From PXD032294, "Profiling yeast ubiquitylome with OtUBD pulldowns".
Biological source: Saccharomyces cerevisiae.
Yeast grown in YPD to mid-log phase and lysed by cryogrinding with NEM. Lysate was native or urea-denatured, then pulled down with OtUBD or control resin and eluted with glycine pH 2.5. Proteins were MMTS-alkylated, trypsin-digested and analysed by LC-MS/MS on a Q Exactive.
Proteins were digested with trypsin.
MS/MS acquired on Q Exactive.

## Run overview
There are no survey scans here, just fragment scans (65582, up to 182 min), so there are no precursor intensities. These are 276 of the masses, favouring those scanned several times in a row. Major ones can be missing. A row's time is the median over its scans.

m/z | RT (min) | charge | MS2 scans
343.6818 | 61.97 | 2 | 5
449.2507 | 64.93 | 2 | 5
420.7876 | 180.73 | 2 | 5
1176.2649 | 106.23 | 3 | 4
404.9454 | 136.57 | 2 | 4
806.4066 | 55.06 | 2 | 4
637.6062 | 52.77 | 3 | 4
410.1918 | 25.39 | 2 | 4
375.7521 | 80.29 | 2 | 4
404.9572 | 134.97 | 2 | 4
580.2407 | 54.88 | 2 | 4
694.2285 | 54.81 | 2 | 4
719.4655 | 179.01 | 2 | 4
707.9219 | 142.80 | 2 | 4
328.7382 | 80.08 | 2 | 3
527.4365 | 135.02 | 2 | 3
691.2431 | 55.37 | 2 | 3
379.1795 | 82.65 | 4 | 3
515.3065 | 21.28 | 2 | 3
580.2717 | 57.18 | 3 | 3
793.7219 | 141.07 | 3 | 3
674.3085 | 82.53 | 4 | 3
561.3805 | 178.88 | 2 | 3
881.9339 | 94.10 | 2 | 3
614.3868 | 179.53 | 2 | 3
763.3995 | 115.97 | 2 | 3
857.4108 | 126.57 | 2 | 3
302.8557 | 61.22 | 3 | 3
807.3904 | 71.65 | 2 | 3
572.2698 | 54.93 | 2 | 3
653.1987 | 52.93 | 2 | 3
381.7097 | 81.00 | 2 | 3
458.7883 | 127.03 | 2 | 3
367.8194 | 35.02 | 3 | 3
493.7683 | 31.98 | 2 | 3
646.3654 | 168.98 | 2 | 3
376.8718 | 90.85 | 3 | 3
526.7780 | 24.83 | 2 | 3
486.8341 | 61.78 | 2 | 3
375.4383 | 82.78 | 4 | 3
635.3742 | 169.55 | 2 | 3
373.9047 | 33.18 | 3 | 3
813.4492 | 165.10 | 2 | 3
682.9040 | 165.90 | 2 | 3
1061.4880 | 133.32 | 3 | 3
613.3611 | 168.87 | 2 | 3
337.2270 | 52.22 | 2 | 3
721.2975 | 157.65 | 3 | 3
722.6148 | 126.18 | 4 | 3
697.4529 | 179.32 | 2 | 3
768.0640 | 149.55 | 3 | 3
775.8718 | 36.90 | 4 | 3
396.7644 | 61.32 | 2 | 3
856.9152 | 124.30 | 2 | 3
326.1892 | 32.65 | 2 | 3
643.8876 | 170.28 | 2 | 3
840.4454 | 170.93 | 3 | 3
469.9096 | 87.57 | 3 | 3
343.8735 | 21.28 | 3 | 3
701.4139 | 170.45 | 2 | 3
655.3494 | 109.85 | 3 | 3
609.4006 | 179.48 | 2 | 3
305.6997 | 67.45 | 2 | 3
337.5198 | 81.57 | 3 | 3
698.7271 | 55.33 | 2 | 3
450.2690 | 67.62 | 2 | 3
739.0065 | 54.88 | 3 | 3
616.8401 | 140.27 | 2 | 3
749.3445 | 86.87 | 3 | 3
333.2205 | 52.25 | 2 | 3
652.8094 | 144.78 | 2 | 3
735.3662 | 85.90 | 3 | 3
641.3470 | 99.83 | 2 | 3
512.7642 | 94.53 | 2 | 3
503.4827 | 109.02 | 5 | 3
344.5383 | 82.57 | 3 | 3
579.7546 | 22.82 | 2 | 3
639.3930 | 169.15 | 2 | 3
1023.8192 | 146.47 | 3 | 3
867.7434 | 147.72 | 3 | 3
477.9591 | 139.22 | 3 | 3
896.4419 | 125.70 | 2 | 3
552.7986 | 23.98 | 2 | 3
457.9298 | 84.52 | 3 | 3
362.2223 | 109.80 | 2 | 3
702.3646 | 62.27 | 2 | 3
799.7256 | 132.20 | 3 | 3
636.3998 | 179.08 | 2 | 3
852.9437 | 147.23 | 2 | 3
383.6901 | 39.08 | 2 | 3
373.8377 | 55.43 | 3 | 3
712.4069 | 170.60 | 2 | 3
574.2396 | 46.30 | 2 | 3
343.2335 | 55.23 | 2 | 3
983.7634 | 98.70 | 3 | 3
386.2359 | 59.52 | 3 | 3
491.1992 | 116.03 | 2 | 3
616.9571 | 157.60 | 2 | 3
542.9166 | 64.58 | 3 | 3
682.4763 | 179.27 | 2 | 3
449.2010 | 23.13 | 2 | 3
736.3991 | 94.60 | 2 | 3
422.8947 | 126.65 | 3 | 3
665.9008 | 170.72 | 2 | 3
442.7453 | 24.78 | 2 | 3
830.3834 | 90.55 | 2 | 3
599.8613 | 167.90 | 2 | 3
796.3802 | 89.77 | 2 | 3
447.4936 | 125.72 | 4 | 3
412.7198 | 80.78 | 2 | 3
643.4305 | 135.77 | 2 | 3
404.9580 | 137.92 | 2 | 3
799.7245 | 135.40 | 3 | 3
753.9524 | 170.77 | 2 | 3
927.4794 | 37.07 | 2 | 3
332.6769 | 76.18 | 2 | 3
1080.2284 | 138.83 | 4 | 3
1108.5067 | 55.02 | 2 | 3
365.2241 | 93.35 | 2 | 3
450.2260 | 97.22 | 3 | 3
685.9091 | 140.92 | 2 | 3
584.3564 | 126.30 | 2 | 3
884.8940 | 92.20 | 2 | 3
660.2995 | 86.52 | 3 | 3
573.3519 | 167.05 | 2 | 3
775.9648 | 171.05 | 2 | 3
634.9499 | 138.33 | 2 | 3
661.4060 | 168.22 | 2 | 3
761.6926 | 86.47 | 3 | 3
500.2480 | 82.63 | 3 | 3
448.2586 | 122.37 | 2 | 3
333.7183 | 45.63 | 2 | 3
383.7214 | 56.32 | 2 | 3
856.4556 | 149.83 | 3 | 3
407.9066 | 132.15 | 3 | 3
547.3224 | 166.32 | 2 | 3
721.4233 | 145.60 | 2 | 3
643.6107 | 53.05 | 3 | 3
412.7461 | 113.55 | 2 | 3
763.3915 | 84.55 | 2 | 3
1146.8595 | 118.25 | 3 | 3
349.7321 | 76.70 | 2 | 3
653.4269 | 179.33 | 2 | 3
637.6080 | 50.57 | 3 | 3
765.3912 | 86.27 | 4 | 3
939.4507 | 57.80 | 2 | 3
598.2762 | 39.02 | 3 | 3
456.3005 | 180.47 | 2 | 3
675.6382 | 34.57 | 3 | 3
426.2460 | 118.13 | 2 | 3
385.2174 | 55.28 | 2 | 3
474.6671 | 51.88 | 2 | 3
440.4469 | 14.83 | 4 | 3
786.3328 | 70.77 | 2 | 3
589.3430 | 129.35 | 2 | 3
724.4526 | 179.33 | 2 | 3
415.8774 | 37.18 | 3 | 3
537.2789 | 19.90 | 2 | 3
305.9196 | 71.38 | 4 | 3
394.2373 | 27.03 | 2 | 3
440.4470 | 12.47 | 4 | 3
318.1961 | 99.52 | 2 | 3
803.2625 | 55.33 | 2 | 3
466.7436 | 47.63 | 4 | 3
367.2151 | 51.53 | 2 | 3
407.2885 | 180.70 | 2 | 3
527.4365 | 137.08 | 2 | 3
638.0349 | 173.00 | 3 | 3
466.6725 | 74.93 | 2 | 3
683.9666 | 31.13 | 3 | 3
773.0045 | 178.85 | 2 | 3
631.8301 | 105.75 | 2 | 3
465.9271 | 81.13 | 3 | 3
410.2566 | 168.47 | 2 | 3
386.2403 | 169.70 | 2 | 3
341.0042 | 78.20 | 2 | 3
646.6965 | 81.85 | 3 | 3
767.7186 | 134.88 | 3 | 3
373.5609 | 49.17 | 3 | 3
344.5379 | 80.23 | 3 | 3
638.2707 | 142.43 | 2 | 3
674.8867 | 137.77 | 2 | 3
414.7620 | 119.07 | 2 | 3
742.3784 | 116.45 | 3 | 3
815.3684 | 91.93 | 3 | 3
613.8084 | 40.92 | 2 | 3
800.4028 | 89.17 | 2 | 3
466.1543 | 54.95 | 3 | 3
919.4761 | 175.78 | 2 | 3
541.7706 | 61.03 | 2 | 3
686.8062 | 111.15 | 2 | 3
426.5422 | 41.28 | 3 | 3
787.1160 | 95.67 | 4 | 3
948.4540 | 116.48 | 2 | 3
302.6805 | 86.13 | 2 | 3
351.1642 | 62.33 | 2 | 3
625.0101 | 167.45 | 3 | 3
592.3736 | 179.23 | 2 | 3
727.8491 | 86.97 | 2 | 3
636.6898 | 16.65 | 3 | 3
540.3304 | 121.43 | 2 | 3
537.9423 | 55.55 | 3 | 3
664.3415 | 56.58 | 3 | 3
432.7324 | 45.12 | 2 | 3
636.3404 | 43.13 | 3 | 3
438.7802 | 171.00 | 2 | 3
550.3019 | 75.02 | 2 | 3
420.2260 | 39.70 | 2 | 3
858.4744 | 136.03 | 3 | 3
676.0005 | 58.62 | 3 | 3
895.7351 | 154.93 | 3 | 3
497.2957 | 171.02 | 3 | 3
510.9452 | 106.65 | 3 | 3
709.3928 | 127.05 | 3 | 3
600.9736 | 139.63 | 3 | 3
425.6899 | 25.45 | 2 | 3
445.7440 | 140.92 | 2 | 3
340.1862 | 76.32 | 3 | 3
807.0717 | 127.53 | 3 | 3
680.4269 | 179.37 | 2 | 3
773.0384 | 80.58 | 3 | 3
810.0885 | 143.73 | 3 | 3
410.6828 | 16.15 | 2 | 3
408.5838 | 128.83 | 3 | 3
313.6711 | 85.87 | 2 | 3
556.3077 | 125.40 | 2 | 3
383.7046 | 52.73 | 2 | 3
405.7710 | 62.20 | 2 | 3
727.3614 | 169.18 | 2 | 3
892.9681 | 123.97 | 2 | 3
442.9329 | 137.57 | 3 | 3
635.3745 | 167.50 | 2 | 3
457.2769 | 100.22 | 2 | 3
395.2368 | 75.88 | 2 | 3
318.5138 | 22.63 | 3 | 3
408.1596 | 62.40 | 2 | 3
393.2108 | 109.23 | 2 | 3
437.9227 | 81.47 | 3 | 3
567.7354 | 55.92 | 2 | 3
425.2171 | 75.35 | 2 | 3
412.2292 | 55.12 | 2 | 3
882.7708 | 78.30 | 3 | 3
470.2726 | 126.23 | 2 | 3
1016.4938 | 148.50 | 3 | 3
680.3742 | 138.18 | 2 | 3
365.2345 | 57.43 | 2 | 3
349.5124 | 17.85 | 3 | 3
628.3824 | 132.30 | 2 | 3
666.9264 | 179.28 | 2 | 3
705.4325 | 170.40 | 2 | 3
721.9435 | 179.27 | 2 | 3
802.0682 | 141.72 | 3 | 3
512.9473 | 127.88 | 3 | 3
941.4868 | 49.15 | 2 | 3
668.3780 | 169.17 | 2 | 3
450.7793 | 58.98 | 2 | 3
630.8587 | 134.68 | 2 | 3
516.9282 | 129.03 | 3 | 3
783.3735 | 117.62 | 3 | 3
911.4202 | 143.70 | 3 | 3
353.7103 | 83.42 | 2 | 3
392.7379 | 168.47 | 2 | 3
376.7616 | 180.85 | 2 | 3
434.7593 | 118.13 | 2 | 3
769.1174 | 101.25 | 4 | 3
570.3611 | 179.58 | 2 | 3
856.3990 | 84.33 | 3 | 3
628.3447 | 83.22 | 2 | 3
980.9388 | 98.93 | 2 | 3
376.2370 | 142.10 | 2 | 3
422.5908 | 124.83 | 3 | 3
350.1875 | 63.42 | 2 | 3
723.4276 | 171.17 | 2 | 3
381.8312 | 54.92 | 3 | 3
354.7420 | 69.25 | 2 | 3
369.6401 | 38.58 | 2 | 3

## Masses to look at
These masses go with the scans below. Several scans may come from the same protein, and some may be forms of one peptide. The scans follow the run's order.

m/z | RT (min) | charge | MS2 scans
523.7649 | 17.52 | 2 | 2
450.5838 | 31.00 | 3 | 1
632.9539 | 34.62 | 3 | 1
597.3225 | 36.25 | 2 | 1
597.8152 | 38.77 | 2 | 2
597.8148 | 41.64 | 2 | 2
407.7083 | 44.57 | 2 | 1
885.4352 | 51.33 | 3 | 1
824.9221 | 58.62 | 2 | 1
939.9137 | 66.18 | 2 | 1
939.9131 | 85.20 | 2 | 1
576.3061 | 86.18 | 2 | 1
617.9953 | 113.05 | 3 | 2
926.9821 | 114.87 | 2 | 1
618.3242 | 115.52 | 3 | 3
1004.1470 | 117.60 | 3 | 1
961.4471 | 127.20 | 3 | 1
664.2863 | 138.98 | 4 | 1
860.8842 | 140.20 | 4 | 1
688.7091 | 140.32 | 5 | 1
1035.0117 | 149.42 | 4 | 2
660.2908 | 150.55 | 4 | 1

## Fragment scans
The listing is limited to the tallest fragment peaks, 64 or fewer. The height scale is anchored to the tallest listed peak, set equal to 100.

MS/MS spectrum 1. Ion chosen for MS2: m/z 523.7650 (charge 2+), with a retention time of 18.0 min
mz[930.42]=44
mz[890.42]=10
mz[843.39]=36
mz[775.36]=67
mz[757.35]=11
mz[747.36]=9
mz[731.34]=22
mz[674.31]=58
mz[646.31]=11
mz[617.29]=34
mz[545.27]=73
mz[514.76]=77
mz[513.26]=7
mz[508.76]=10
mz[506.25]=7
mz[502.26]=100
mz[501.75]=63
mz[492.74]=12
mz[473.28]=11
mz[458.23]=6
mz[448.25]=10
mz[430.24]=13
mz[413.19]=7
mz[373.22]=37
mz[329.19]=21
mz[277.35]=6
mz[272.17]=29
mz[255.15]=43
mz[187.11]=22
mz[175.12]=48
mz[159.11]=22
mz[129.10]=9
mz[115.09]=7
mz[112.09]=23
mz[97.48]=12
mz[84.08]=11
Fragment matches:
175.12  y(1)
272.17  y(2)
373.22  y(3)
502.26  y(4)
617.29  y(5)
187.11  b(2)
430.24  b(4)
545.27  b(5)
674.31  b(6)
775.36  b(7)
255.15  y(2)-17
843.39  y(7)-17
930.42  y(8)-17
757.35  b(7)-18
159.11  a(2)
646.31  a(6)
747.36  a(7)
514.76  parent-18(2+)
112.09  Imm-R-17
Proposed peptide: VSSRDETPR
Est. probability: 99%

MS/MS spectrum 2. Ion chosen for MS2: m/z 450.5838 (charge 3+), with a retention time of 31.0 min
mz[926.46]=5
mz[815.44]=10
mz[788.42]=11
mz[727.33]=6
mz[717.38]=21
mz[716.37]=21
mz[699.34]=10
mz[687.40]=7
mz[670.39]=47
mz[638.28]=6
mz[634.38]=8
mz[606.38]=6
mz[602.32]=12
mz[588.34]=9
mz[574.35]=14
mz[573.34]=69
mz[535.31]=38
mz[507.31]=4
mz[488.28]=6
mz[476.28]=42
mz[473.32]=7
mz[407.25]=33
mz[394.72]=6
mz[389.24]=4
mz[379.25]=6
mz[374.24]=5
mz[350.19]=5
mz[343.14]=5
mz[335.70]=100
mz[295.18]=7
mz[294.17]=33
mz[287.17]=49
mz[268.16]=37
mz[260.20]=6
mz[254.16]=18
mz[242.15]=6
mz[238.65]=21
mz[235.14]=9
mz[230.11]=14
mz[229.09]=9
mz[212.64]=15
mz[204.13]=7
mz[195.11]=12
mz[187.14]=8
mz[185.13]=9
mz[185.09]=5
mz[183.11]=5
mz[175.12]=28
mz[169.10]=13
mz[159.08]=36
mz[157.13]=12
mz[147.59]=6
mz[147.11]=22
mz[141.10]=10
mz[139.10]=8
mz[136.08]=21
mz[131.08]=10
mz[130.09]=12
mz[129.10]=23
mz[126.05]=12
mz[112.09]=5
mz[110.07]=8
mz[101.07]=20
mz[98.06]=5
Fragment matches:
147.11  y(1)
260.20  y(2)
374.24  y(3)
488.28  y(4)
602.32  y(5)
716.37  y(6)
815.44  y(7)
294.17  b(2)
147.59  b(2)(2+)
407.25  b(3)
204.13  b(3)(2+)
535.31  b(4)
268.16  b(4)(2+)
634.38  b(5)
129.10  y(1)-18
130.09  y(1)-17
699.34  y(6)-17
389.24  b(3)-18
379.25  a(3)
507.31  a(4)
606.38  a(5)
343.14  int. NNN
101.07  Imm-Q
110.07  Imm-H
112.09  Imm-R-17
Proposed peptide: RHLQVNNNNLK
Est. probability: 99%

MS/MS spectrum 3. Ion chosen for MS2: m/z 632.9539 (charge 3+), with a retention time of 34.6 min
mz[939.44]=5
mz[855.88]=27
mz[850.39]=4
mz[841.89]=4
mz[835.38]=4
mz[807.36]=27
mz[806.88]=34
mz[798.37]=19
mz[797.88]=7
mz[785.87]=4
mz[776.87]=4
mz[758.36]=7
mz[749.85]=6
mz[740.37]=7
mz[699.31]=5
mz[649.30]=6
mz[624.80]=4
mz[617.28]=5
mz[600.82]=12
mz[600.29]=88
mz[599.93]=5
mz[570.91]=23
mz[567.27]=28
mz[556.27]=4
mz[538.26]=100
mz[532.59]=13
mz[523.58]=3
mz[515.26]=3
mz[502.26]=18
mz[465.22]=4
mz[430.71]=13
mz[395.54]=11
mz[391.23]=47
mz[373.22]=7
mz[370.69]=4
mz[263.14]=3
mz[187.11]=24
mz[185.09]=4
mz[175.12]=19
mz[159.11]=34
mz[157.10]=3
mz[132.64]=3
Compared with scan 1, the neutral mass is about 850.32 Da heavier. Shared peaks include scan 1's b(2), y(1), y(3), y(4) and y(5).
Fragment matches:
175.12  y(1)
373.22  y(3)
502.26  y(4)
617.28  y(5)
430.71  y(7)(2+)
699.31  y(11)(2+)
855.88  y(14)(2+)
570.91  y(14)(3+)
599.93  y(15)(3+)
187.11  b(2)
465.22  y(8)-98(2+)
758.36  y(13)-98(2+)
806.88  y(14)-98(2+)
850.39  y(15)-98(2+)
939.44  b(9)-98
649.30  b(12)-98(2+)
159.11  a(2)
600.29  parent-98(3+)
157.10  int. SP-28
185.09  int. SP
Proposed peptide: VSPSEDRVS[+79.9663]SRDETPR
Est. probability: 85%
Next best: VSPSEDRVSS[+79.9663]RDETPR (10%)
The peaks do not settle the modification site.

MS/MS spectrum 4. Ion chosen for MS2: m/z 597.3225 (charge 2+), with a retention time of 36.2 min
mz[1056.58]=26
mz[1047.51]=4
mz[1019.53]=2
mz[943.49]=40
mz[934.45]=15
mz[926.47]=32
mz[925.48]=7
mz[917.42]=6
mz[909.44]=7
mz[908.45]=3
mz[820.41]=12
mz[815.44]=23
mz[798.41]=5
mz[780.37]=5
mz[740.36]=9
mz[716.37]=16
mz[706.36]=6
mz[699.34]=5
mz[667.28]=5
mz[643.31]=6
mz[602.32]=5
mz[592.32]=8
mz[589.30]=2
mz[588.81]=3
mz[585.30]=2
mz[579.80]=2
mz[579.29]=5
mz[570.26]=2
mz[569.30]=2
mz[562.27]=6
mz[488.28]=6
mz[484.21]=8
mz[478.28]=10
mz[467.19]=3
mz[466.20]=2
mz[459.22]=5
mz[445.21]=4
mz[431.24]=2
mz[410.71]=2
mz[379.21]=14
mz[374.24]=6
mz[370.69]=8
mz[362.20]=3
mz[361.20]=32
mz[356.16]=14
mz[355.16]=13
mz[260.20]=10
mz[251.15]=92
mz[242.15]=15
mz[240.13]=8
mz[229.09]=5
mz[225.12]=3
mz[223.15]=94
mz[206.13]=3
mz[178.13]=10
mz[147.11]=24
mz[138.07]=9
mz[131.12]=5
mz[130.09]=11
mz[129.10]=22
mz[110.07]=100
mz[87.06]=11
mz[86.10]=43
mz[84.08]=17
Relative to scan 2, this peptide measures about 156.10 Da lighter. Shared peaks include scan 2's y(1), y(2), y(3), y(4), y(5), y(6) and y(7). Moved by the same mass: that scan's b(3) to 251.15 (b(2) here), b(4) to 379.21 (b(3) here), b(5) to 478.28 (b(4) here).
Fragment matches:
147.11  y(1)
260.20  y(2)
374.24  y(3)
488.28  y(4)
602.32  y(5)
716.37  y(6)
815.44  y(7)
943.49  y(8)
1056.58  y(9)
251.15  b(2)
379.21  b(3)
478.28  b(4)
592.32  b(5)
706.36  b(6)
820.41  b(7)
410.71  b(7)(2+)
934.45  b(8)
129.10  y(1)-18
130.09  y(1)-17
585.30  y(5)-17
699.34  y(6)-17
798.41  y(7)-17
926.47  y(8)-17
361.20  b(3)-18
917.42  b(8)-17
459.22  b(8)-17(2+)
223.15  a(2)
588.81  parent-17(2+)
229.09  int. NN
242.15  int. LQ
84.08  Imm-K-17
86.10  Imm-L/I
87.06  Imm-N
110.07  Imm-H
Proposed peptide: HLQVNNNNLK
Est. probability: 99%

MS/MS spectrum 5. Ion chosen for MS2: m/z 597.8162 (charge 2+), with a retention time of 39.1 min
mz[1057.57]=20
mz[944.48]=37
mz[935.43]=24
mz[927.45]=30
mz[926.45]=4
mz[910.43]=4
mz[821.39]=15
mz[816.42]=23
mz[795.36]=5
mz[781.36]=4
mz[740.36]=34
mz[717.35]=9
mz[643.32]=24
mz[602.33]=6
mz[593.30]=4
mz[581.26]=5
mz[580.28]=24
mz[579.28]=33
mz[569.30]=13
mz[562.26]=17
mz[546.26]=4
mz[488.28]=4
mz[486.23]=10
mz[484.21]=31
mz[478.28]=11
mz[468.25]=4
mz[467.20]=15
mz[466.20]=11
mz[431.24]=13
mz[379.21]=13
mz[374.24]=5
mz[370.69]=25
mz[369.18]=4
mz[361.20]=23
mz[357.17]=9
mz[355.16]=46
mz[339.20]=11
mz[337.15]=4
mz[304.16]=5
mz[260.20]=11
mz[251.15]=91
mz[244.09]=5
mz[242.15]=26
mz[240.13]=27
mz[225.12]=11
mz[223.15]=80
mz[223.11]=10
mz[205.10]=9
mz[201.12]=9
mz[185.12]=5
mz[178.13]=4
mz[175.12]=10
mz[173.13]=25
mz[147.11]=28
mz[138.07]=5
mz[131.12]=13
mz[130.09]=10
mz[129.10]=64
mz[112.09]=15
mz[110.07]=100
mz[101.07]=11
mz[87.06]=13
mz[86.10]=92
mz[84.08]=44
Relative to scan 4, the neutral mass is about 0.99 Da heavier. Recurring here: that scan's b(2), b(3), b(4), y(1), y(2), y(3), y(4) and y(5). Shifted by that mass: that scan's b(5) to 593.30, b(7) to 821.39, b(8) to 935.43, y(6) to 717.35, y(7) to 816.42.
Fragment matches:
147.11  y(1)
260.20  y(2)
374.24  y(3)
488.28  y(4)
602.33  y(5)
717.35  y(6)
816.42  y(7)
944.48  y(8)
1057.57  y(9)
251.15  b(2)
379.21  b(3)
478.28  b(4)
593.30  b(5)
821.39  b(7)
935.43  b(8)
129.10  y(1)-18
130.09  y(1)-17
927.45  y(8)-17
361.20  b(3)-18
223.15  a(2)
242.15  int. LQ
84.08  Imm-K-17
86.10  Imm-L/I
87.06  Imm-N
101.07  Imm-Q
110.07  Imm-H
Proposed peptide: HLQVN[+0.9840]NNNLK
Est. probability: 98%

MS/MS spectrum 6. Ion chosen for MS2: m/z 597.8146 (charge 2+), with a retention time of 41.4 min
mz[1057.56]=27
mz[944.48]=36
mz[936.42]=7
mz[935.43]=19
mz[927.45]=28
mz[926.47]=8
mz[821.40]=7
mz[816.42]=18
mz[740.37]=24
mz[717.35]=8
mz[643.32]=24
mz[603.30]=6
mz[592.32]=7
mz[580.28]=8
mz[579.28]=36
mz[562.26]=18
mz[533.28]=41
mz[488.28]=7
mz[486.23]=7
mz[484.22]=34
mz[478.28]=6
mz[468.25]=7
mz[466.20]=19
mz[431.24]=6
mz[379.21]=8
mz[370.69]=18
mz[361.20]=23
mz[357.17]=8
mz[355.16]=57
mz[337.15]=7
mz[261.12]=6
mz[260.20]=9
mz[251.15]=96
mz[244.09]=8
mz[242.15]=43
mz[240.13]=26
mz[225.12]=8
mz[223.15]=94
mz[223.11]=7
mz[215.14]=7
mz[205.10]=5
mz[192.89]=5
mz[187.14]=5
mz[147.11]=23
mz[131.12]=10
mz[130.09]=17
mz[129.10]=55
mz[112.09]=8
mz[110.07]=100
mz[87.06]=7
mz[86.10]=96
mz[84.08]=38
The same precursor as scan 5, but 2 min later. A modification may sit on another residue here, which would move the fragments between the two sites. Recurring here: that scan's b(8), y(1), y(2), y(4), y(6), y(7), y(8) and y(9).
Fragment matches:
147.11  y(1)
260.20  y(2)
488.28  y(4)
603.30  y(5)
717.35  y(6)
816.42  y(7)
944.48  y(8)
1057.56  y(9)
251.15  b(2)
379.21  b(3)
478.28  b(4)
592.32  b(5)
821.40  b(7)
935.43  b(8)
129.10  y(1)-18
130.09  y(1)-17
927.45  y(8)-17
361.20  b(3)-18
223.15  a(2)
242.15  int. LQ
84.08  Imm-K-17
86.10  Imm-L/I
87.06  Imm-N
110.07  Imm-H
Proposed peptide: HLQVNN[+0.9840]NNLK
Est. probability: 80%
Next best: HLQVNNN[+0.9840]NLK (10%); HLQVN[+0.9840]NNNLK (5%)
The peaks do not settle the modification site.

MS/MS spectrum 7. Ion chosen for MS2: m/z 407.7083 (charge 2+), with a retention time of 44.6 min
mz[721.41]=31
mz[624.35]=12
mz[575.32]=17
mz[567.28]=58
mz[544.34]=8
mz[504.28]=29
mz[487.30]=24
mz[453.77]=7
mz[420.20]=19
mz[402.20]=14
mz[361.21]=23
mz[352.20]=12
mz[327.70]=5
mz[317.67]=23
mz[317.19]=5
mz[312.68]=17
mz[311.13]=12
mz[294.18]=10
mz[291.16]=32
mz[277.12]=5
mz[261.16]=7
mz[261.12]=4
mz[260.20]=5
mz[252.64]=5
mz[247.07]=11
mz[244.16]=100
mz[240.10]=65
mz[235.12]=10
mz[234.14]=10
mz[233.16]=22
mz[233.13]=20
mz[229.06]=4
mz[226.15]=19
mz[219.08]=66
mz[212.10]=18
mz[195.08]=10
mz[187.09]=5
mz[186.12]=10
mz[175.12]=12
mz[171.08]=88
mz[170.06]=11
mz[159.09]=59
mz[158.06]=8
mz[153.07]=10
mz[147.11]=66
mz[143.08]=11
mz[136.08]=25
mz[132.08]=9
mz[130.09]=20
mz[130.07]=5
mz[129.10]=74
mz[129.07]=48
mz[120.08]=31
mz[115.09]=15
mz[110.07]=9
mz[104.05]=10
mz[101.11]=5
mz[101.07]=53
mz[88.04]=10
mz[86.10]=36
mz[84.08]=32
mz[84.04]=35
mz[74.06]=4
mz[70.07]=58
Fragment matches:
147.11  y(1)
244.16  y(2)
504.28  y(4)
252.64  y(4)(2+)
575.32  y(5)
240.10  b(2)
311.13  b(3)
129.10  y(1)-18
130.09  y(1)-17
226.15  y(2)-18
84.04  a(1)
212.10  a(2)
70.07  Imm-P
84.08  Imm-K-17
101.07  Imm-Q
101.11  Imm-K
136.08  Imm-Y
Proposed peptide: [-17.0265]-QQAPYPK
Est. probability: 95%

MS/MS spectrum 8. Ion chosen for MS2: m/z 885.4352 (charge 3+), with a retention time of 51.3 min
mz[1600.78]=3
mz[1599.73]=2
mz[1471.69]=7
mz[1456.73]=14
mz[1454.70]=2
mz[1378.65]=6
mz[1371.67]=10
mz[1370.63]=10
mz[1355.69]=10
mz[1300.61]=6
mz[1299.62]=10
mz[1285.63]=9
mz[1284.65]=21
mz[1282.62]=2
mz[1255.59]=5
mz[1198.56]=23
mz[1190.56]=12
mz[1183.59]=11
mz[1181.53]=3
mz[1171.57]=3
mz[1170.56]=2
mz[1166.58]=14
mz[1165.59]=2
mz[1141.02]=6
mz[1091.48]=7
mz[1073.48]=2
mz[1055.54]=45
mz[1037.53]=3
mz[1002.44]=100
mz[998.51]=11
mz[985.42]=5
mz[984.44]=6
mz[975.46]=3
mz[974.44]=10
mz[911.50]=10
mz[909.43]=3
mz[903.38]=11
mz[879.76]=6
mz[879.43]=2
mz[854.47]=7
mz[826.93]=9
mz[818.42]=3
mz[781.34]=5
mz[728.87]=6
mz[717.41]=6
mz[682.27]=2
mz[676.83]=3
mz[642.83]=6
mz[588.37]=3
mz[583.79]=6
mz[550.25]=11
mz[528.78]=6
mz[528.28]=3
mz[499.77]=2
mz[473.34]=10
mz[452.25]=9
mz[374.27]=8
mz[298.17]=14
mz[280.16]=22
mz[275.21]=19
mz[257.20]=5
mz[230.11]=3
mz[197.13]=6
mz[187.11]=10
Fragment matches:
275.21  y(2)
374.27  y(3)
473.34  y(4)
588.37  y(5)
717.41  y(6)
854.47  y(7)
911.50  y(8)
998.51  y(9)
499.77  y(9)(2+)
1055.54  y(10)
528.28  y(10)(2+)
1183.59  y(11)
1284.65  y(12)
642.83  y(12)(2+)
1355.69  y(13)
1456.73  y(14)
728.87  y(14)(2+)
826.93  y(16)(2+)
903.38  b(8)
1002.44  b(9)
550.25  b(10)(2+)
1198.56  b(11)
1299.62  b(12)
1370.63  b(13)
1471.69  b(14)
1091.48  b(21)(2+)
1141.02  b(22)(2+)
1190.56  b(23)(2+)
257.20  y(2)-18
1037.53  y(10)-18
1165.59  y(11)-18
1166.58  y(11)-17
583.79  y(11)-17(2+)
818.42  y(16)-17(2+)
984.44  b(9)-18
985.42  b(9)-17
1181.53  b(11)-17
676.83  b(13)-18(2+)
187.11  a(2)
1170.56  a(11)
879.43  parent-18(3+)
879.76  parent-17(3+)
197.13  int. VP
230.11  int. TQ
280.16  int. PVT-18
298.17  int. PVT
1171.57  a(11) 13C
Proposed peptide: DVDDNRTSVPVTATQGSGHEDVVKK
Est. probability: 99%

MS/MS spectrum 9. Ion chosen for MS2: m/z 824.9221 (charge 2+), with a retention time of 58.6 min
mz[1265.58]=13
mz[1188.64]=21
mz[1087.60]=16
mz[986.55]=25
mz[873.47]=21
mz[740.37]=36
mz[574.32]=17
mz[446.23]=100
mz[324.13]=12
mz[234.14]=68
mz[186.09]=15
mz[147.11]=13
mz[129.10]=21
Fragment matches:
147.11  y(1)
234.14  y(2)
446.23  y(4)
574.32  y(5)
873.47  y(8)
986.55  y(9)
1087.60  y(10)
1188.64  y(11)
186.09  b(2)
129.10  y(1)-18
Proposed peptide: ANSSTTTLDAIKPN[+0.9840]SK
Est. probability: 99%

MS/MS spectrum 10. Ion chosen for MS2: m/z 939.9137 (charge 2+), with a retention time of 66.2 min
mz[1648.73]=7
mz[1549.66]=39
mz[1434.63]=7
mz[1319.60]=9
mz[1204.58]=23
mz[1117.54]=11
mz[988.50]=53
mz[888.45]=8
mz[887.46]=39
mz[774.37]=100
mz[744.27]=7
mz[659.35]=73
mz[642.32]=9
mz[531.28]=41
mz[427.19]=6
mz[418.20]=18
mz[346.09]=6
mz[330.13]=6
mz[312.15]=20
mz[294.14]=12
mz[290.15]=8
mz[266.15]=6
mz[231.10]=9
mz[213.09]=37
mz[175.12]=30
Fragment matches:
175.12  y(1)
290.15  y(2)
418.20  y(3)
531.28  y(4)
659.35  y(5)
774.37  y(6)
988.50  y(8)
1117.54  y(9)
1204.58  y(10)
1319.60  y(11)
1434.63  y(12)
1549.66  y(13)
1648.73  y(14)
231.10  b(2)
642.32  y(5)-17
213.09  b(2)-18
312.15  b(3)-18
427.19  b(4)-18
744.27  b(7)-18
330.13  int. VDD
346.09  int. DDD
Proposed peptide: ETVDDDSETLN[+0.9840]QLQDR
Est. probability: 98%

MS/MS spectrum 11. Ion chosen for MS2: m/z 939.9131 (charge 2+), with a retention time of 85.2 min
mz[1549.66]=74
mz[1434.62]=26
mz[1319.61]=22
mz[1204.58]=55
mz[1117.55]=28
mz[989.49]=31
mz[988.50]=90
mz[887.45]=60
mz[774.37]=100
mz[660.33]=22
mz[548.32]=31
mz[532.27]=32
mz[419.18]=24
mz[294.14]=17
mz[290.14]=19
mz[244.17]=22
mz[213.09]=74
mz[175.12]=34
Same precursor as scan 10, but 19 min later. A modification may sit on another residue here, which would move the fragments between the two sites. Recurring here: that scan's y(2), y(6), y(8), y(9), y(10), y(11), y(12) and y(13).
Fragment matches:
175.12  y(1)
290.14  y(2)
419.18  y(3)
532.27  y(4)
660.33  y(5)
774.37  y(6)
887.45  y(7)
988.50  y(8)
1117.55  y(9)
1204.58  y(10)
1319.61  y(11)
1434.62  y(12)
1549.66  y(13)
213.09  b(2)-18
Proposed peptide: ETVDDDSETLNQLQ[+0.9840]DR
Est. probability: 98%

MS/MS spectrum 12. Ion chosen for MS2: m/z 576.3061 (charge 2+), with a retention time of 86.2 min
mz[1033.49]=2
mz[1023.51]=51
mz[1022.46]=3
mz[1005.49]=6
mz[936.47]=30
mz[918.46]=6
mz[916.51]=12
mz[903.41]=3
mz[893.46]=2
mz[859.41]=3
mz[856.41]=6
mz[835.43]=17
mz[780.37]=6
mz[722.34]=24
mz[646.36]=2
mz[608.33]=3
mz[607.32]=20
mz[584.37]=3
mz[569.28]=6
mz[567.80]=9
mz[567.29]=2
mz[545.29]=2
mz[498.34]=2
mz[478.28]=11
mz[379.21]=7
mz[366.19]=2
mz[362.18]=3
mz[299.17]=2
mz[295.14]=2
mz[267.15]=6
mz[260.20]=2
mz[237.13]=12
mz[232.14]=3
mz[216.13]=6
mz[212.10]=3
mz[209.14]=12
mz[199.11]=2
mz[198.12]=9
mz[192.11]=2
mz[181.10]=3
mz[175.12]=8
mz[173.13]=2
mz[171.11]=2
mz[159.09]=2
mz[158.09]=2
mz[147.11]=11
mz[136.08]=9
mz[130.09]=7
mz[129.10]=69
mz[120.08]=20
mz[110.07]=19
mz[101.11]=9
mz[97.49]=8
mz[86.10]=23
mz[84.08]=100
Fragment matches:
175.12  y(1)
232.14  y(2)
379.21  y(3)
478.28  y(4)
607.32  y(5)
722.34  y(6)
835.43  y(7)
936.47  y(8)
1023.51  y(9)
216.13  b(2)
545.29  b(5)
158.09  y(1)-17
362.18  y(3)-17
1005.49  y(9)-18
198.12  b(2)-18
199.11  b(2)-17
299.17  b(3)-18
101.11  a(1)
567.80  parent-17(2+)
84.08  Imm-K-17
86.10  Imm-L/I
120.08  Imm-F
Proposed peptide: KSTLDEVFGR
Est. probability: 99%

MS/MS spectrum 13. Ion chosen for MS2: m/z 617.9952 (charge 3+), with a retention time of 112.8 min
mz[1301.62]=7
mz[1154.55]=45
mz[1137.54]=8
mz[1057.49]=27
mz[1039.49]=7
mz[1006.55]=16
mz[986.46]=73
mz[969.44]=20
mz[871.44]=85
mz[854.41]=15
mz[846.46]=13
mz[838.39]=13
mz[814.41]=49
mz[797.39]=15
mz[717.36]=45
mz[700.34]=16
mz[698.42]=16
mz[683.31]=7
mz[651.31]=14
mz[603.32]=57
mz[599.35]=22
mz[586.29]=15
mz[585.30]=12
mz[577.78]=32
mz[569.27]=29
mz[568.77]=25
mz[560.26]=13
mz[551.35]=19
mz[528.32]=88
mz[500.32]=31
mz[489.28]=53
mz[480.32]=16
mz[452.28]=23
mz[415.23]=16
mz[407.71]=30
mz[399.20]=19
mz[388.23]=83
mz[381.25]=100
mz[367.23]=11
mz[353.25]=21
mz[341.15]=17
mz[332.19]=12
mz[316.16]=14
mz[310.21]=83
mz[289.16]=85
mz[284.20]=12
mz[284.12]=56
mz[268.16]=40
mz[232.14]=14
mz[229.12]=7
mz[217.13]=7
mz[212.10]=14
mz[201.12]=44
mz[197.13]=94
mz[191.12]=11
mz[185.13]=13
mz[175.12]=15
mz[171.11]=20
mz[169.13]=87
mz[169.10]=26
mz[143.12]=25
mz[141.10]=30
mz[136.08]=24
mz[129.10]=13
Fragment matches:
175.12  y(1)
232.14  y(2)
289.16  y(3)
388.23  y(4)
489.28  y(5)
603.32  y(6)
717.36  y(7)
814.41  y(8)
407.71  y(8)(2+)
871.44  y(9)
986.46  y(10)
1057.49  y(11)
1154.55  y(12)
577.78  y(12)(2+)
1301.62  y(13)
651.31  y(13)(2+)
171.11  b(2)
268.16  b(3)
367.23  b(4)
480.32  b(5)
551.35  b(6)
698.42  b(7)
585.30  y(6)-18
586.29  y(6)-17
700.34  y(7)-17
797.39  y(8)-17
399.20  y(8)-17(2+)
854.41  y(9)-17
969.44  y(10)-17
1039.49  y(11)-18
568.77  y(12)-18(2+)
569.27  y(12)-17(2+)
143.12  a(2)
141.10  int. AP-28
169.10  int. AP
169.13  int. PV-28
185.13  int. LA
197.13  int. PV
201.12  int. TV
212.10  int. PN
284.12  int. PAD
284.20  int. VLA
310.21  int. PVL
316.16  int. AFP
332.19  int. LAF
341.15  int. PADG
381.25  int. APVL
528.32  int. PVLAF
Proposed peptide: VAPVLAFPADGPNNTVGGR
Est. probability: 99%

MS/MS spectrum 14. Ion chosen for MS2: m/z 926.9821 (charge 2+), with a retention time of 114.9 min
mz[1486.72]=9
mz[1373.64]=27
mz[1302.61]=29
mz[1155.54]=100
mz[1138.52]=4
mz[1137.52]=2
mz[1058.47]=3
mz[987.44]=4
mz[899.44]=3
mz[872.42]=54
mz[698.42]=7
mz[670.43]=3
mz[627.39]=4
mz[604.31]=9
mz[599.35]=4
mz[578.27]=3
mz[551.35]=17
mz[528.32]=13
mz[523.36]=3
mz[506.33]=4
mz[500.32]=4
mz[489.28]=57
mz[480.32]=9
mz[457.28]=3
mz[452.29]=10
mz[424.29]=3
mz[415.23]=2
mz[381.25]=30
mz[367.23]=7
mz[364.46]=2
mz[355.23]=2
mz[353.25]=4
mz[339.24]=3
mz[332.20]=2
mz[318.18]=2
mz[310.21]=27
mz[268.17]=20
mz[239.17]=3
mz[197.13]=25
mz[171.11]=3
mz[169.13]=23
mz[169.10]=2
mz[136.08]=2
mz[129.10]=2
Compared with scan 13, the neutral mass is about 0.99 Da heavier. Shared peaks include that scan's b(2), b(3), b(4), b(5), b(6), b(7) and y(5). Shifted by that mass, divided by the ion's charge: scan 13's y(6) to 604.31, y(9) to 872.42, y(10) to 987.44, y(12) to 1155.54, y(12)(2+) to 578.27.
Fragment matches:
489.28  y(5)
604.31  y(6)
872.42  y(9)
987.44  y(10)
1155.54  y(12)
578.27  y(12)(2+)
1302.61  y(13)
1373.64  y(14)
1486.72  y(15)
171.11  b(2)
268.17  b(3)
367.23  b(4)
480.32  b(5)
551.35  b(6)
698.42  b(7)
1137.52  y(12)-18
1138.52  y(12)-17
339.24  a(4)
523.36  a(6)
670.43  a(7)
169.10  int. AP
169.13  int. PV-28
197.13  int. PV
310.21  int. PVL
332.20  int. LAF
381.25  int. APVL
528.32  int. PVLAF
Proposed peptide: VAPVLAFPADGPNN[+0.9840]TVGGR
Est. probability: 98%

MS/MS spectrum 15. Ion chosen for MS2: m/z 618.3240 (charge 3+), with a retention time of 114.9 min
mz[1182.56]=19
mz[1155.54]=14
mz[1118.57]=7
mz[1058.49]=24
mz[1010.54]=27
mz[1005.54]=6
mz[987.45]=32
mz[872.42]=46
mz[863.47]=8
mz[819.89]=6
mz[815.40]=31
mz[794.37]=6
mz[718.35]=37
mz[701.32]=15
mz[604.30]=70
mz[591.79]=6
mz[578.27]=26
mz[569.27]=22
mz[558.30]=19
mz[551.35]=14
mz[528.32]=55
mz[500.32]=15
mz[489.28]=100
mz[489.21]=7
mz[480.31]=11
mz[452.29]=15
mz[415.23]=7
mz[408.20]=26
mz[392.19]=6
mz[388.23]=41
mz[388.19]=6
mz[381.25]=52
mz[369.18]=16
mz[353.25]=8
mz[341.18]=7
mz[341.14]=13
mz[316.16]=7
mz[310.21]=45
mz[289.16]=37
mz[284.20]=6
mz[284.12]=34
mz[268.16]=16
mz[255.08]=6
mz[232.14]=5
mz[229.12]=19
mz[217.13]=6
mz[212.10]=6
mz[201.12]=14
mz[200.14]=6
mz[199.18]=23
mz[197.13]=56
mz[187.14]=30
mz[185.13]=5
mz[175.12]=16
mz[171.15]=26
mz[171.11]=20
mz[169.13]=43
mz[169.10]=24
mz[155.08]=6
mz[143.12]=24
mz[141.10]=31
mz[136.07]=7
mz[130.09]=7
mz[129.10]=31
The same neutral mass as scan 14, at another charge and at about the same time. Recurring here: scan 14's b(5), b(6), y(5), y(6), y(9), y(10), y(12) and y(12)(2+).
Fragment matches:
175.12  y(1)
232.14  y(2)
289.16  y(3)
388.23  y(4)
489.28  y(5)
604.30  y(6)
718.35  y(7)
815.40  y(8)
408.20  y(8)(2+)
872.42  y(9)
987.45  y(10)
1058.49  y(11)
1155.54  y(12)
578.27  y(12)(2+)
171.11  b(2)
268.16  b(3)
480.31  b(5)
551.35  b(6)
701.32  y(7)-17
569.27  y(12)-18(2+)
143.12  a(2)
141.10  int. AP-28
155.08  int. GP
169.10  int. AP
169.13  int. PV-28
185.13  int. LA
197.13  int. PV
201.12  int. TV
212.10  int. PN
284.12  int. PAD
284.20  int. VLA
310.21  int. PVL
316.16  int. AFP
341.14  int. PADG
381.25  int. APVL
528.32  int. PVLAF
Proposed peptide: VAPVLAFPADGPNN[+0.9840]TVGGR
Est. probability: 98%

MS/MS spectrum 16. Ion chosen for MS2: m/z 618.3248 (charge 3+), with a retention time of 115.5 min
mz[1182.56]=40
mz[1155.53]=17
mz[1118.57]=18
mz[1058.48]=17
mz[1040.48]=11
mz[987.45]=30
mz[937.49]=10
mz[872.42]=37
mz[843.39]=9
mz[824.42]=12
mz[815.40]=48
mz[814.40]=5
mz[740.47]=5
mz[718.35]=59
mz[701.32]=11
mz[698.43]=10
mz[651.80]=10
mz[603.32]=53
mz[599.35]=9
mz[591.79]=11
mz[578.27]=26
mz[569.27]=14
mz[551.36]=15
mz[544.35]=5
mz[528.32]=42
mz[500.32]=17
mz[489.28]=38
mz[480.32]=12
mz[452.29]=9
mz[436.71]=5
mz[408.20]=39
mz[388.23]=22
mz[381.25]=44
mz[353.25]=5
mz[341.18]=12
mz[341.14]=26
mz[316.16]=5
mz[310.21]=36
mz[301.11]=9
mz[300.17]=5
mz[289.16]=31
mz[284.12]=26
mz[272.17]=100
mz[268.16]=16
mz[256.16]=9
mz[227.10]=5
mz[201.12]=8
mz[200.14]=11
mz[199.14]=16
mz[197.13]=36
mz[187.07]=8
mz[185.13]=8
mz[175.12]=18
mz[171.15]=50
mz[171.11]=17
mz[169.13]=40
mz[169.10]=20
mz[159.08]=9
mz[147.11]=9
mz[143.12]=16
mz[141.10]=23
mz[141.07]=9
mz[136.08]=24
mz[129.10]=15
Same precursor as scan 15. A modification may sit on another residue here, which would move the fragments between the two sites. Shared peaks include that scan's y(7), y(8), y(8)(2+), y(9), y(10), y(11), y(12) and y(12)(2+).
Fragment matches:
175.12  y(1)
289.16  y(3)
388.23  y(4)
489.28  y(5)
603.32  y(6)
718.35  y(7)
815.40  y(8)
408.20  y(8)(2+)
872.42  y(9)
436.71  y(9)(2+)
987.45  y(10)
1058.48  y(11)
1155.53  y(12)
578.27  y(12)(2+)
651.80  y(13)(2+)
171.11  b(2)
268.16  b(3)
480.32  b(5)
551.36  b(6)
698.43  b(7)
701.32  y(7)-17
1040.48  y(11)-18
569.27  y(12)-18(2+)
143.12  a(2)
141.10  int. AP-28
159.08  int. AD-28
169.10  int. AP
169.13  int. PV-28
185.13  int. LA
187.07  int. AD
197.13  int. PV
201.12  int. TV
284.12  int. PAD
310.21  int. PVL
316.16  int. AFP
341.14  int. PADG
381.25  int. APVL
528.32  int. PVLAF
Proposed peptide: VAPVLAFPADGPN[+0.9840]NTVGGR
Est. probability: 95%

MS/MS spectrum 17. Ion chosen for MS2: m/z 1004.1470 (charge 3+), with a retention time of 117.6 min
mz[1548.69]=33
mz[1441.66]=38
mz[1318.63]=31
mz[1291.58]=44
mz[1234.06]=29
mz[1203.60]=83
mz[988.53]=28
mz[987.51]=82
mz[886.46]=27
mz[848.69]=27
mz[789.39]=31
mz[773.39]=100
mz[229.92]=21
Fragment matches:
886.46  y(7)
987.51  y(8)
1203.60  y(10)
1318.63  y(11)
1548.69  y(13)
1441.66  y(25)(2+)
773.39  b(7)
789.39  b(14)(2+)
Proposed peptide: KSTLDEVFGRETVDDDSETLNQLQDR
Est. probability: 90%

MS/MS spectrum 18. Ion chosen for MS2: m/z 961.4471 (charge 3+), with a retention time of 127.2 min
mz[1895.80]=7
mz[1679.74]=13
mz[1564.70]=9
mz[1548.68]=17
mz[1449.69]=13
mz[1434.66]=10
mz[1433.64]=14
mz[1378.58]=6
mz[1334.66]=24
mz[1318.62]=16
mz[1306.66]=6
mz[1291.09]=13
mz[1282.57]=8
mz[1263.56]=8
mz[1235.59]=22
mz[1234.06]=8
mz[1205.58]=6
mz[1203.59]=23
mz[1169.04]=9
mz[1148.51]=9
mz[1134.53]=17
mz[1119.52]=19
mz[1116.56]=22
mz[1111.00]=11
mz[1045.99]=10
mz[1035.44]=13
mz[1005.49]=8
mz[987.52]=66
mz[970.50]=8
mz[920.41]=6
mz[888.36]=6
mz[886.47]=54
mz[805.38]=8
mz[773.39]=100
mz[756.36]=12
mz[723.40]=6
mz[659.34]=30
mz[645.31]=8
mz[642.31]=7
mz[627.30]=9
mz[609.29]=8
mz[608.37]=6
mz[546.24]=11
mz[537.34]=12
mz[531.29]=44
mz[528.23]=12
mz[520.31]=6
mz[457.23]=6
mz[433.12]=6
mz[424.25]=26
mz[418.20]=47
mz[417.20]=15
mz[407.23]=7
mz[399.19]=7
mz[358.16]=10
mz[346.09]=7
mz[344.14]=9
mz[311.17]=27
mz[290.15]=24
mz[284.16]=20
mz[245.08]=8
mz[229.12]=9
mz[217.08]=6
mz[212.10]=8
Compared with scan 17, this peptide measures about 128.10 Da lighter. Recurring here: scan 17's y(7), y(8), y(10), y(11) and y(13).
Fragment matches:
290.15  y(2)
418.20  y(3)
531.29  y(4)
659.34  y(5)
773.39  y(6)
886.47  y(7)
987.52  y(8)
1116.56  y(9)
1203.59  y(10)
1318.62  y(11)
1433.64  y(12)
1548.68  y(13)
1045.99  y(18)(2+)
1119.52  y(19)(2+)
1169.04  y(20)(2+)
1291.09  y(22)(2+)
417.20  b(4)
546.24  b(5)
645.31  b(6)
1005.49  b(9)
1235.59  b(11)
1334.66  b(12)
1449.69  b(13)
1564.70  b(14)
1679.74  b(15)
1895.80  b(17)
642.31  y(5)-17
756.36  y(6)-17
970.50  y(8)-17
1111.00  y(19)-17(2+)
1282.57  y(22)-17(2+)
284.16  b(3)-18
399.19  b(4)-18
528.23  b(5)-18
627.30  b(6)-18
609.29  b(11)-18(2+)
1306.66  a(12)
217.08  int. SE
229.12  int. LD
245.08  int. DE
344.14  int. DEV
346.09  int. DDD
358.16  int. LDE
433.12  int. DDDS
457.23  int. LDEV
Proposed peptide: STLDEVFGRETVDDDSETLNQLQDR
Est. probability: 99%

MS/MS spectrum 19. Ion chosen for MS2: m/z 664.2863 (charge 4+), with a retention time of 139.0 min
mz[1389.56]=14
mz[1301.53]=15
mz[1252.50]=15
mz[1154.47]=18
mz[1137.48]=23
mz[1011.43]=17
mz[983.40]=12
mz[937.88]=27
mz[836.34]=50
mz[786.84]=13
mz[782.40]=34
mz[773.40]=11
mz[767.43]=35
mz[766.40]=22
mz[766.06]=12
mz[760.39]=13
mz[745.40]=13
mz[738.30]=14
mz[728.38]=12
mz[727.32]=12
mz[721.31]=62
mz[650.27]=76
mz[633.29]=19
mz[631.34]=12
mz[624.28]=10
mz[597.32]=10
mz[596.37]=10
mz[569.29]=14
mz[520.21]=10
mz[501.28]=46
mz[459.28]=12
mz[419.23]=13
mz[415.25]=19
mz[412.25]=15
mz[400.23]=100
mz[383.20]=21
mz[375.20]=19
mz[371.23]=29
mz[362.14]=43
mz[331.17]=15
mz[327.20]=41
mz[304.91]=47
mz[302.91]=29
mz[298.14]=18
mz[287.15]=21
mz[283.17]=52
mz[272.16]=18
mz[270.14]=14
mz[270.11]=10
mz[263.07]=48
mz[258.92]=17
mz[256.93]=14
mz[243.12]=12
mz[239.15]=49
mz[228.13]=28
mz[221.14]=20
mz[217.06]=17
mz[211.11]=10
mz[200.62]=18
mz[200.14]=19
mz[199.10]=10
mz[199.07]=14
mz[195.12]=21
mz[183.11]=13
Fragment matches:
400.23  y(3)
200.62  y(3)(2+)
501.28  y(4)
650.27  y(5)
721.31  y(6)
836.34  y(7)
983.40  y(8)
1137.48  y(10)
1252.50  y(11)
1389.56  y(12)
937.88  y(17)(2+)
263.07  b(2)
362.14  b(3)
520.21  b(5)
633.29  b(6)
383.20  y(3)-17
199.07  b(2)-64
298.14  b(3)-64
569.29  b(6)-64
624.28  b(12)-18(2+)
270.11  int. DGP
272.16  int. TGL
371.23  int. VTGL
375.20  int. GLFG
419.23  int. TGLF
Proposed peptide: M[+15.9949]DVTGLFGGSFHHDGPFDAC[+45.9877]TPQR
Est. probability: 99%

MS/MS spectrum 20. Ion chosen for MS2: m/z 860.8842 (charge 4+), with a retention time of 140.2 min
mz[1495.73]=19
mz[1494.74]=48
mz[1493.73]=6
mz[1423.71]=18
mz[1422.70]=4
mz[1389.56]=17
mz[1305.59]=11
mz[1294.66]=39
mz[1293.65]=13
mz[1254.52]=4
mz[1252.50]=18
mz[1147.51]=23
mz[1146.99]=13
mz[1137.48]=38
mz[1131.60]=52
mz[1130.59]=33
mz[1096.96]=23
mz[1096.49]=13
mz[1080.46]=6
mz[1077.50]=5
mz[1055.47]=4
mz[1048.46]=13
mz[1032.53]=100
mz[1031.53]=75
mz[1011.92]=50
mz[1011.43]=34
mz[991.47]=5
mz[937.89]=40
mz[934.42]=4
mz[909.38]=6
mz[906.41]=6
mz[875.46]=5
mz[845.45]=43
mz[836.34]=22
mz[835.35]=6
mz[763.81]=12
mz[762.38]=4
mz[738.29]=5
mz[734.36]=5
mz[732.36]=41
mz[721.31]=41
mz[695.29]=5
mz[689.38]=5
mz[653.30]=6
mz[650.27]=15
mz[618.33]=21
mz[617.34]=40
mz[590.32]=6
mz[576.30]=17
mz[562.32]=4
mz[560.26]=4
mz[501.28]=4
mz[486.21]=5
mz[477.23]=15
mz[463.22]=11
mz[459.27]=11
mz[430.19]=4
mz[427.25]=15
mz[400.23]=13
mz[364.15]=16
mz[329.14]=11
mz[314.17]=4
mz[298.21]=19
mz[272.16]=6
Fragment matches:
400.23  y(3)
501.28  y(4)
650.27  y(5)
721.31  y(6)
836.34  y(7)
1080.46  y(9)
1137.48  y(10)
1252.50  y(11)
1389.56  y(12)
695.29  y(12)(2+)
763.81  y(13)(2+)
909.38  y(16)(2+)
937.89  y(17)(2+)
1011.43  y(18)(2+)
1096.49  y(20)(2+)
1146.99  y(21)(2+)
329.14  b(3)
430.19  b(4)
1048.46  b(9)
1147.51  b(10)
1305.59  b(12)
653.30  b(12)(2+)
272.16  int. TGL
1011.92  y(18)(2+) 13C
Proposed peptide: NVDTIDKM[+15.9949]DVTGLFGGSFHHDGPFDAC[+45.9877]TPQR selected as M+1
Est. probability: 99%

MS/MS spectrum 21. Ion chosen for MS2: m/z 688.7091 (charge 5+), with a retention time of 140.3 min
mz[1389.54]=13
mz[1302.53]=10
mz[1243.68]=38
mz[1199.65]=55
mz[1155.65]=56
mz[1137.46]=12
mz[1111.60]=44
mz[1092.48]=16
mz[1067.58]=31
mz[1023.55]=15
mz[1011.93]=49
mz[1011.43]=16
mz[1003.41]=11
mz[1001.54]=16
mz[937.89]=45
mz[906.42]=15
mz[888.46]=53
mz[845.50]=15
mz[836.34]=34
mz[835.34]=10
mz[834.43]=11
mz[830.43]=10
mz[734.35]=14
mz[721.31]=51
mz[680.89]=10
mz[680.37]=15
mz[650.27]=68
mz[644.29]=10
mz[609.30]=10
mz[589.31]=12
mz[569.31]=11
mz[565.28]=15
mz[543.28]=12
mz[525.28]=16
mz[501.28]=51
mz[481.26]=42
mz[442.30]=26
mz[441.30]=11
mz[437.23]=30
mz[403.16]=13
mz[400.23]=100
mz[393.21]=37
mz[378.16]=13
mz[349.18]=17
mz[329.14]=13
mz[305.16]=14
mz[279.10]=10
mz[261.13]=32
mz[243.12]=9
Against scan 19, the neutral mass is about 785.39 Da heavier. Shared peaks include that scan's y(3), y(4), y(5), y(6), y(7) and y(17)(2+).
Fragment matches:
400.23  y(3)
501.28  y(4)
650.27  y(5)
721.31  y(6)
836.34  y(7)
937.89  y(17)(2+)
1011.43  y(18)(2+)
329.14  b(3)
543.28  b(5)
Proposed peptide: NVDTIDKM[+15.9949]DVTGLFGGSFHHDGPFDAC[+45.9877]TPQR
Est. probability: 90%

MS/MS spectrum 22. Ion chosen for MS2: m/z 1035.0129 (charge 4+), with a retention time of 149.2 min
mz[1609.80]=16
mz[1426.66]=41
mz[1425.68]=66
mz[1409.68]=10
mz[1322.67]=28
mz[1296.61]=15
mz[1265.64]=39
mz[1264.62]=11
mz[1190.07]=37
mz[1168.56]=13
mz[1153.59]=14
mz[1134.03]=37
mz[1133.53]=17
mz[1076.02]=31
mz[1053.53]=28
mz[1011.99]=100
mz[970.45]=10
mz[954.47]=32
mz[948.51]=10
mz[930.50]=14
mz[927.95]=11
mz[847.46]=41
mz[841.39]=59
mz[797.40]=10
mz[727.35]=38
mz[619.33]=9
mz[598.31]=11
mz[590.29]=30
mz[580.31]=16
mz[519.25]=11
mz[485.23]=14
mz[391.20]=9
Fragment matches:
391.20  y(3)
519.25  y(4)
590.29  y(5)
727.35  y(6)
841.39  y(7)
954.47  y(8)
1053.53  y(9)
1168.56  y(10)
1296.61  y(11)
1425.68  y(12)
1609.80  y(14)
927.95  y(17)(2+)
1011.99  y(19)(2+)
1076.02  y(21)(2+)
1133.53  y(22)(2+)
1190.07  y(23)(2+)
580.31  b(5)
847.46  b(8)
948.51  b(9)
1265.64  b(12)
1322.67  b(13)
1264.62  b(26)(2+)
619.33  b(6)-18
930.50  b(9)-18
797.40  b(16)-18(2+)
485.23  int. PASSAA
1134.03  y(22)(2+) 13C
Proposed peptide: TELVHGPITM[+15.9949]GLGSTTFLDGAPASSAAIEQDVINHAQESR
Est. probability: 99%

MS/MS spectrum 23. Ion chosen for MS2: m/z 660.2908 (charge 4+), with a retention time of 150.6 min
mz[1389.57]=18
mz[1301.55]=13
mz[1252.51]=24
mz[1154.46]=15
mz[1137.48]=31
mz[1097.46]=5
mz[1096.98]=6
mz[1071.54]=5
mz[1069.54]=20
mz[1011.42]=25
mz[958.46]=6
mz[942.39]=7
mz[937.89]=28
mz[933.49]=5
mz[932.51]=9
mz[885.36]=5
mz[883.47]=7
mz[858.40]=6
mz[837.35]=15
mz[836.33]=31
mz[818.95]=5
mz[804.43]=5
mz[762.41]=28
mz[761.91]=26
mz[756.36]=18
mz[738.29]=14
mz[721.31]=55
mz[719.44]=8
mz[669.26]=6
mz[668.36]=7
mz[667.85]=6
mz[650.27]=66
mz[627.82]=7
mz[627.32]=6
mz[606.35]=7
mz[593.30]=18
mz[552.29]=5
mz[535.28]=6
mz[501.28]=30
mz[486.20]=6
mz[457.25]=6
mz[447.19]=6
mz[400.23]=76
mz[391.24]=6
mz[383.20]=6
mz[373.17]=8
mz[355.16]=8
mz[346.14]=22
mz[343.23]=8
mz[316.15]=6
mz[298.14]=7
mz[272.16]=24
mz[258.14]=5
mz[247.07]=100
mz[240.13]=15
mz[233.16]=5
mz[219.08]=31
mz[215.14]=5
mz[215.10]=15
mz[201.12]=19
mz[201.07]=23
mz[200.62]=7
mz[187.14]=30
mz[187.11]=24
Against scan 19, the neutral mass is about 15.98 Da lighter. The peaks in common include scan 19's y(4), y(5), y(6), y(7), y(10), y(11), y(12) and y(17)(2+).
Fragment matches:
400.23  y(3)
200.62  y(3)(2+)
501.28  y(4)
650.27  y(5)
721.31  y(6)
836.33  y(7)
1137.48  y(10)
1252.51  y(11)
1389.57  y(12)
837.35  y(14)(2+)
937.89  y(17)(2+)
1011.42  y(18)(2+)
247.07  b(2)
346.14  b(3)
447.19  b(4)
383.20  y(3)-17
486.20  b(5)-18
219.08  a(2)
187.11  int. DV-28
201.12  int. VT
215.10  int. DV
240.13  int. VTG-18
258.14  int. VTG
272.16  int. TGL
298.14  int. DVT-18
316.15  int. DVT
373.17  int. DVTG
Proposed peptide: MDVTGLFGGSFHHDGPFDAC[+45.9877]TPQR
Est. probability: 90%

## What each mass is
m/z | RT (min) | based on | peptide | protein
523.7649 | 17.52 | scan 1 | VSSRDETPR | YHR097C
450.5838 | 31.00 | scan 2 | RHLQVNNNNLK | YHR097C
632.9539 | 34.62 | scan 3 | VSPSEDRVS[+79.9663]SRDETPR (site uncertain) | YHR097C
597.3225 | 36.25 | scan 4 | HLQVNNNNLK | YHR097C
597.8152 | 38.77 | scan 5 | HLQVN[+0.9840]NNNLK | YHR097C
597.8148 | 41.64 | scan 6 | HLQVNN[+0.9840]NNLK (site uncertain) | YHR097C
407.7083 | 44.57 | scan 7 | [-17.0265]-QQAPYPK | YHR097C
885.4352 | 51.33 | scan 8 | DVDDNRTSVPVTATQGSGHEDVVKK | YHR097C
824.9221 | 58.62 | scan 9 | ANSSTTTLDAIKPN[+0.9840]SK | YHR097C
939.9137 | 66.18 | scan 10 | ETVDDDSETLN[+0.9840]QLQDR | YHR097C
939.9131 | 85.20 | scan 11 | ETVDDDSETLNQLQ[+0.9840]DR | YHR097C
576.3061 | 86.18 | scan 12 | KSTLDEVFGR | YHR097C
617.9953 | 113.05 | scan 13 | VAPVLAFPADGPNNTVGGR | YHR097C
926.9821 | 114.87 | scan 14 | VAPVLAFPADGPNN[+0.9840]TVGGR | YHR097C
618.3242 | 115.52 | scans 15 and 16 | VAPVLAFPADGPNN[+0.9840]TVGGR | YHR097C
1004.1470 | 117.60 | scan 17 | KSTLDEVFGRETVDDDSETLNQLQDR | YHR097C
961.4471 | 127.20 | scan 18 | STLDEVFGRETVDDDSETLNQLQDR | YHR097C
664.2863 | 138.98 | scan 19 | M[+15.9949]DVTGLFGGSFHHDGPFDAC[+45.9877]TPQR | YHR097C
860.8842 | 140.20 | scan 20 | NVDTIDKM[+15.9949]DVTGLFGGSFHHDGPFDAC[+45.9877]TPQR selected as M+1 | YHR097C
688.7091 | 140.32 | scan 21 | NVDTIDKM[+15.9949]DVTGLFGGSFHHDGPFDAC[+45.9877]TPQR | YHR097C
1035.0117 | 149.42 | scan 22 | TELVHGPITM[+15.9949]GLGSTTFLDGAPASSAAIEQDVINHAQESR | YHR097C
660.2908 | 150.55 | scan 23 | MDVTGLFGGSFHHDGPFDAC[+45.9877]TPQR | YHR097C

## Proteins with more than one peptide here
- Scans 1, 2, 3, 4, 5, 6, 7, 8, 9, 10, 11, 12, 13, 14, 15, 16, 17, 18, 19, 20, 21, 22 and 23: 15 peptides of Uncharacterized protein YHR097C (YHR097C, P38809). These scans cover residues 24-39, 79-85, 129-159, 165-183, 187-212, 219-234, 245-284, 299-309 and 322-346 of its 366 residues.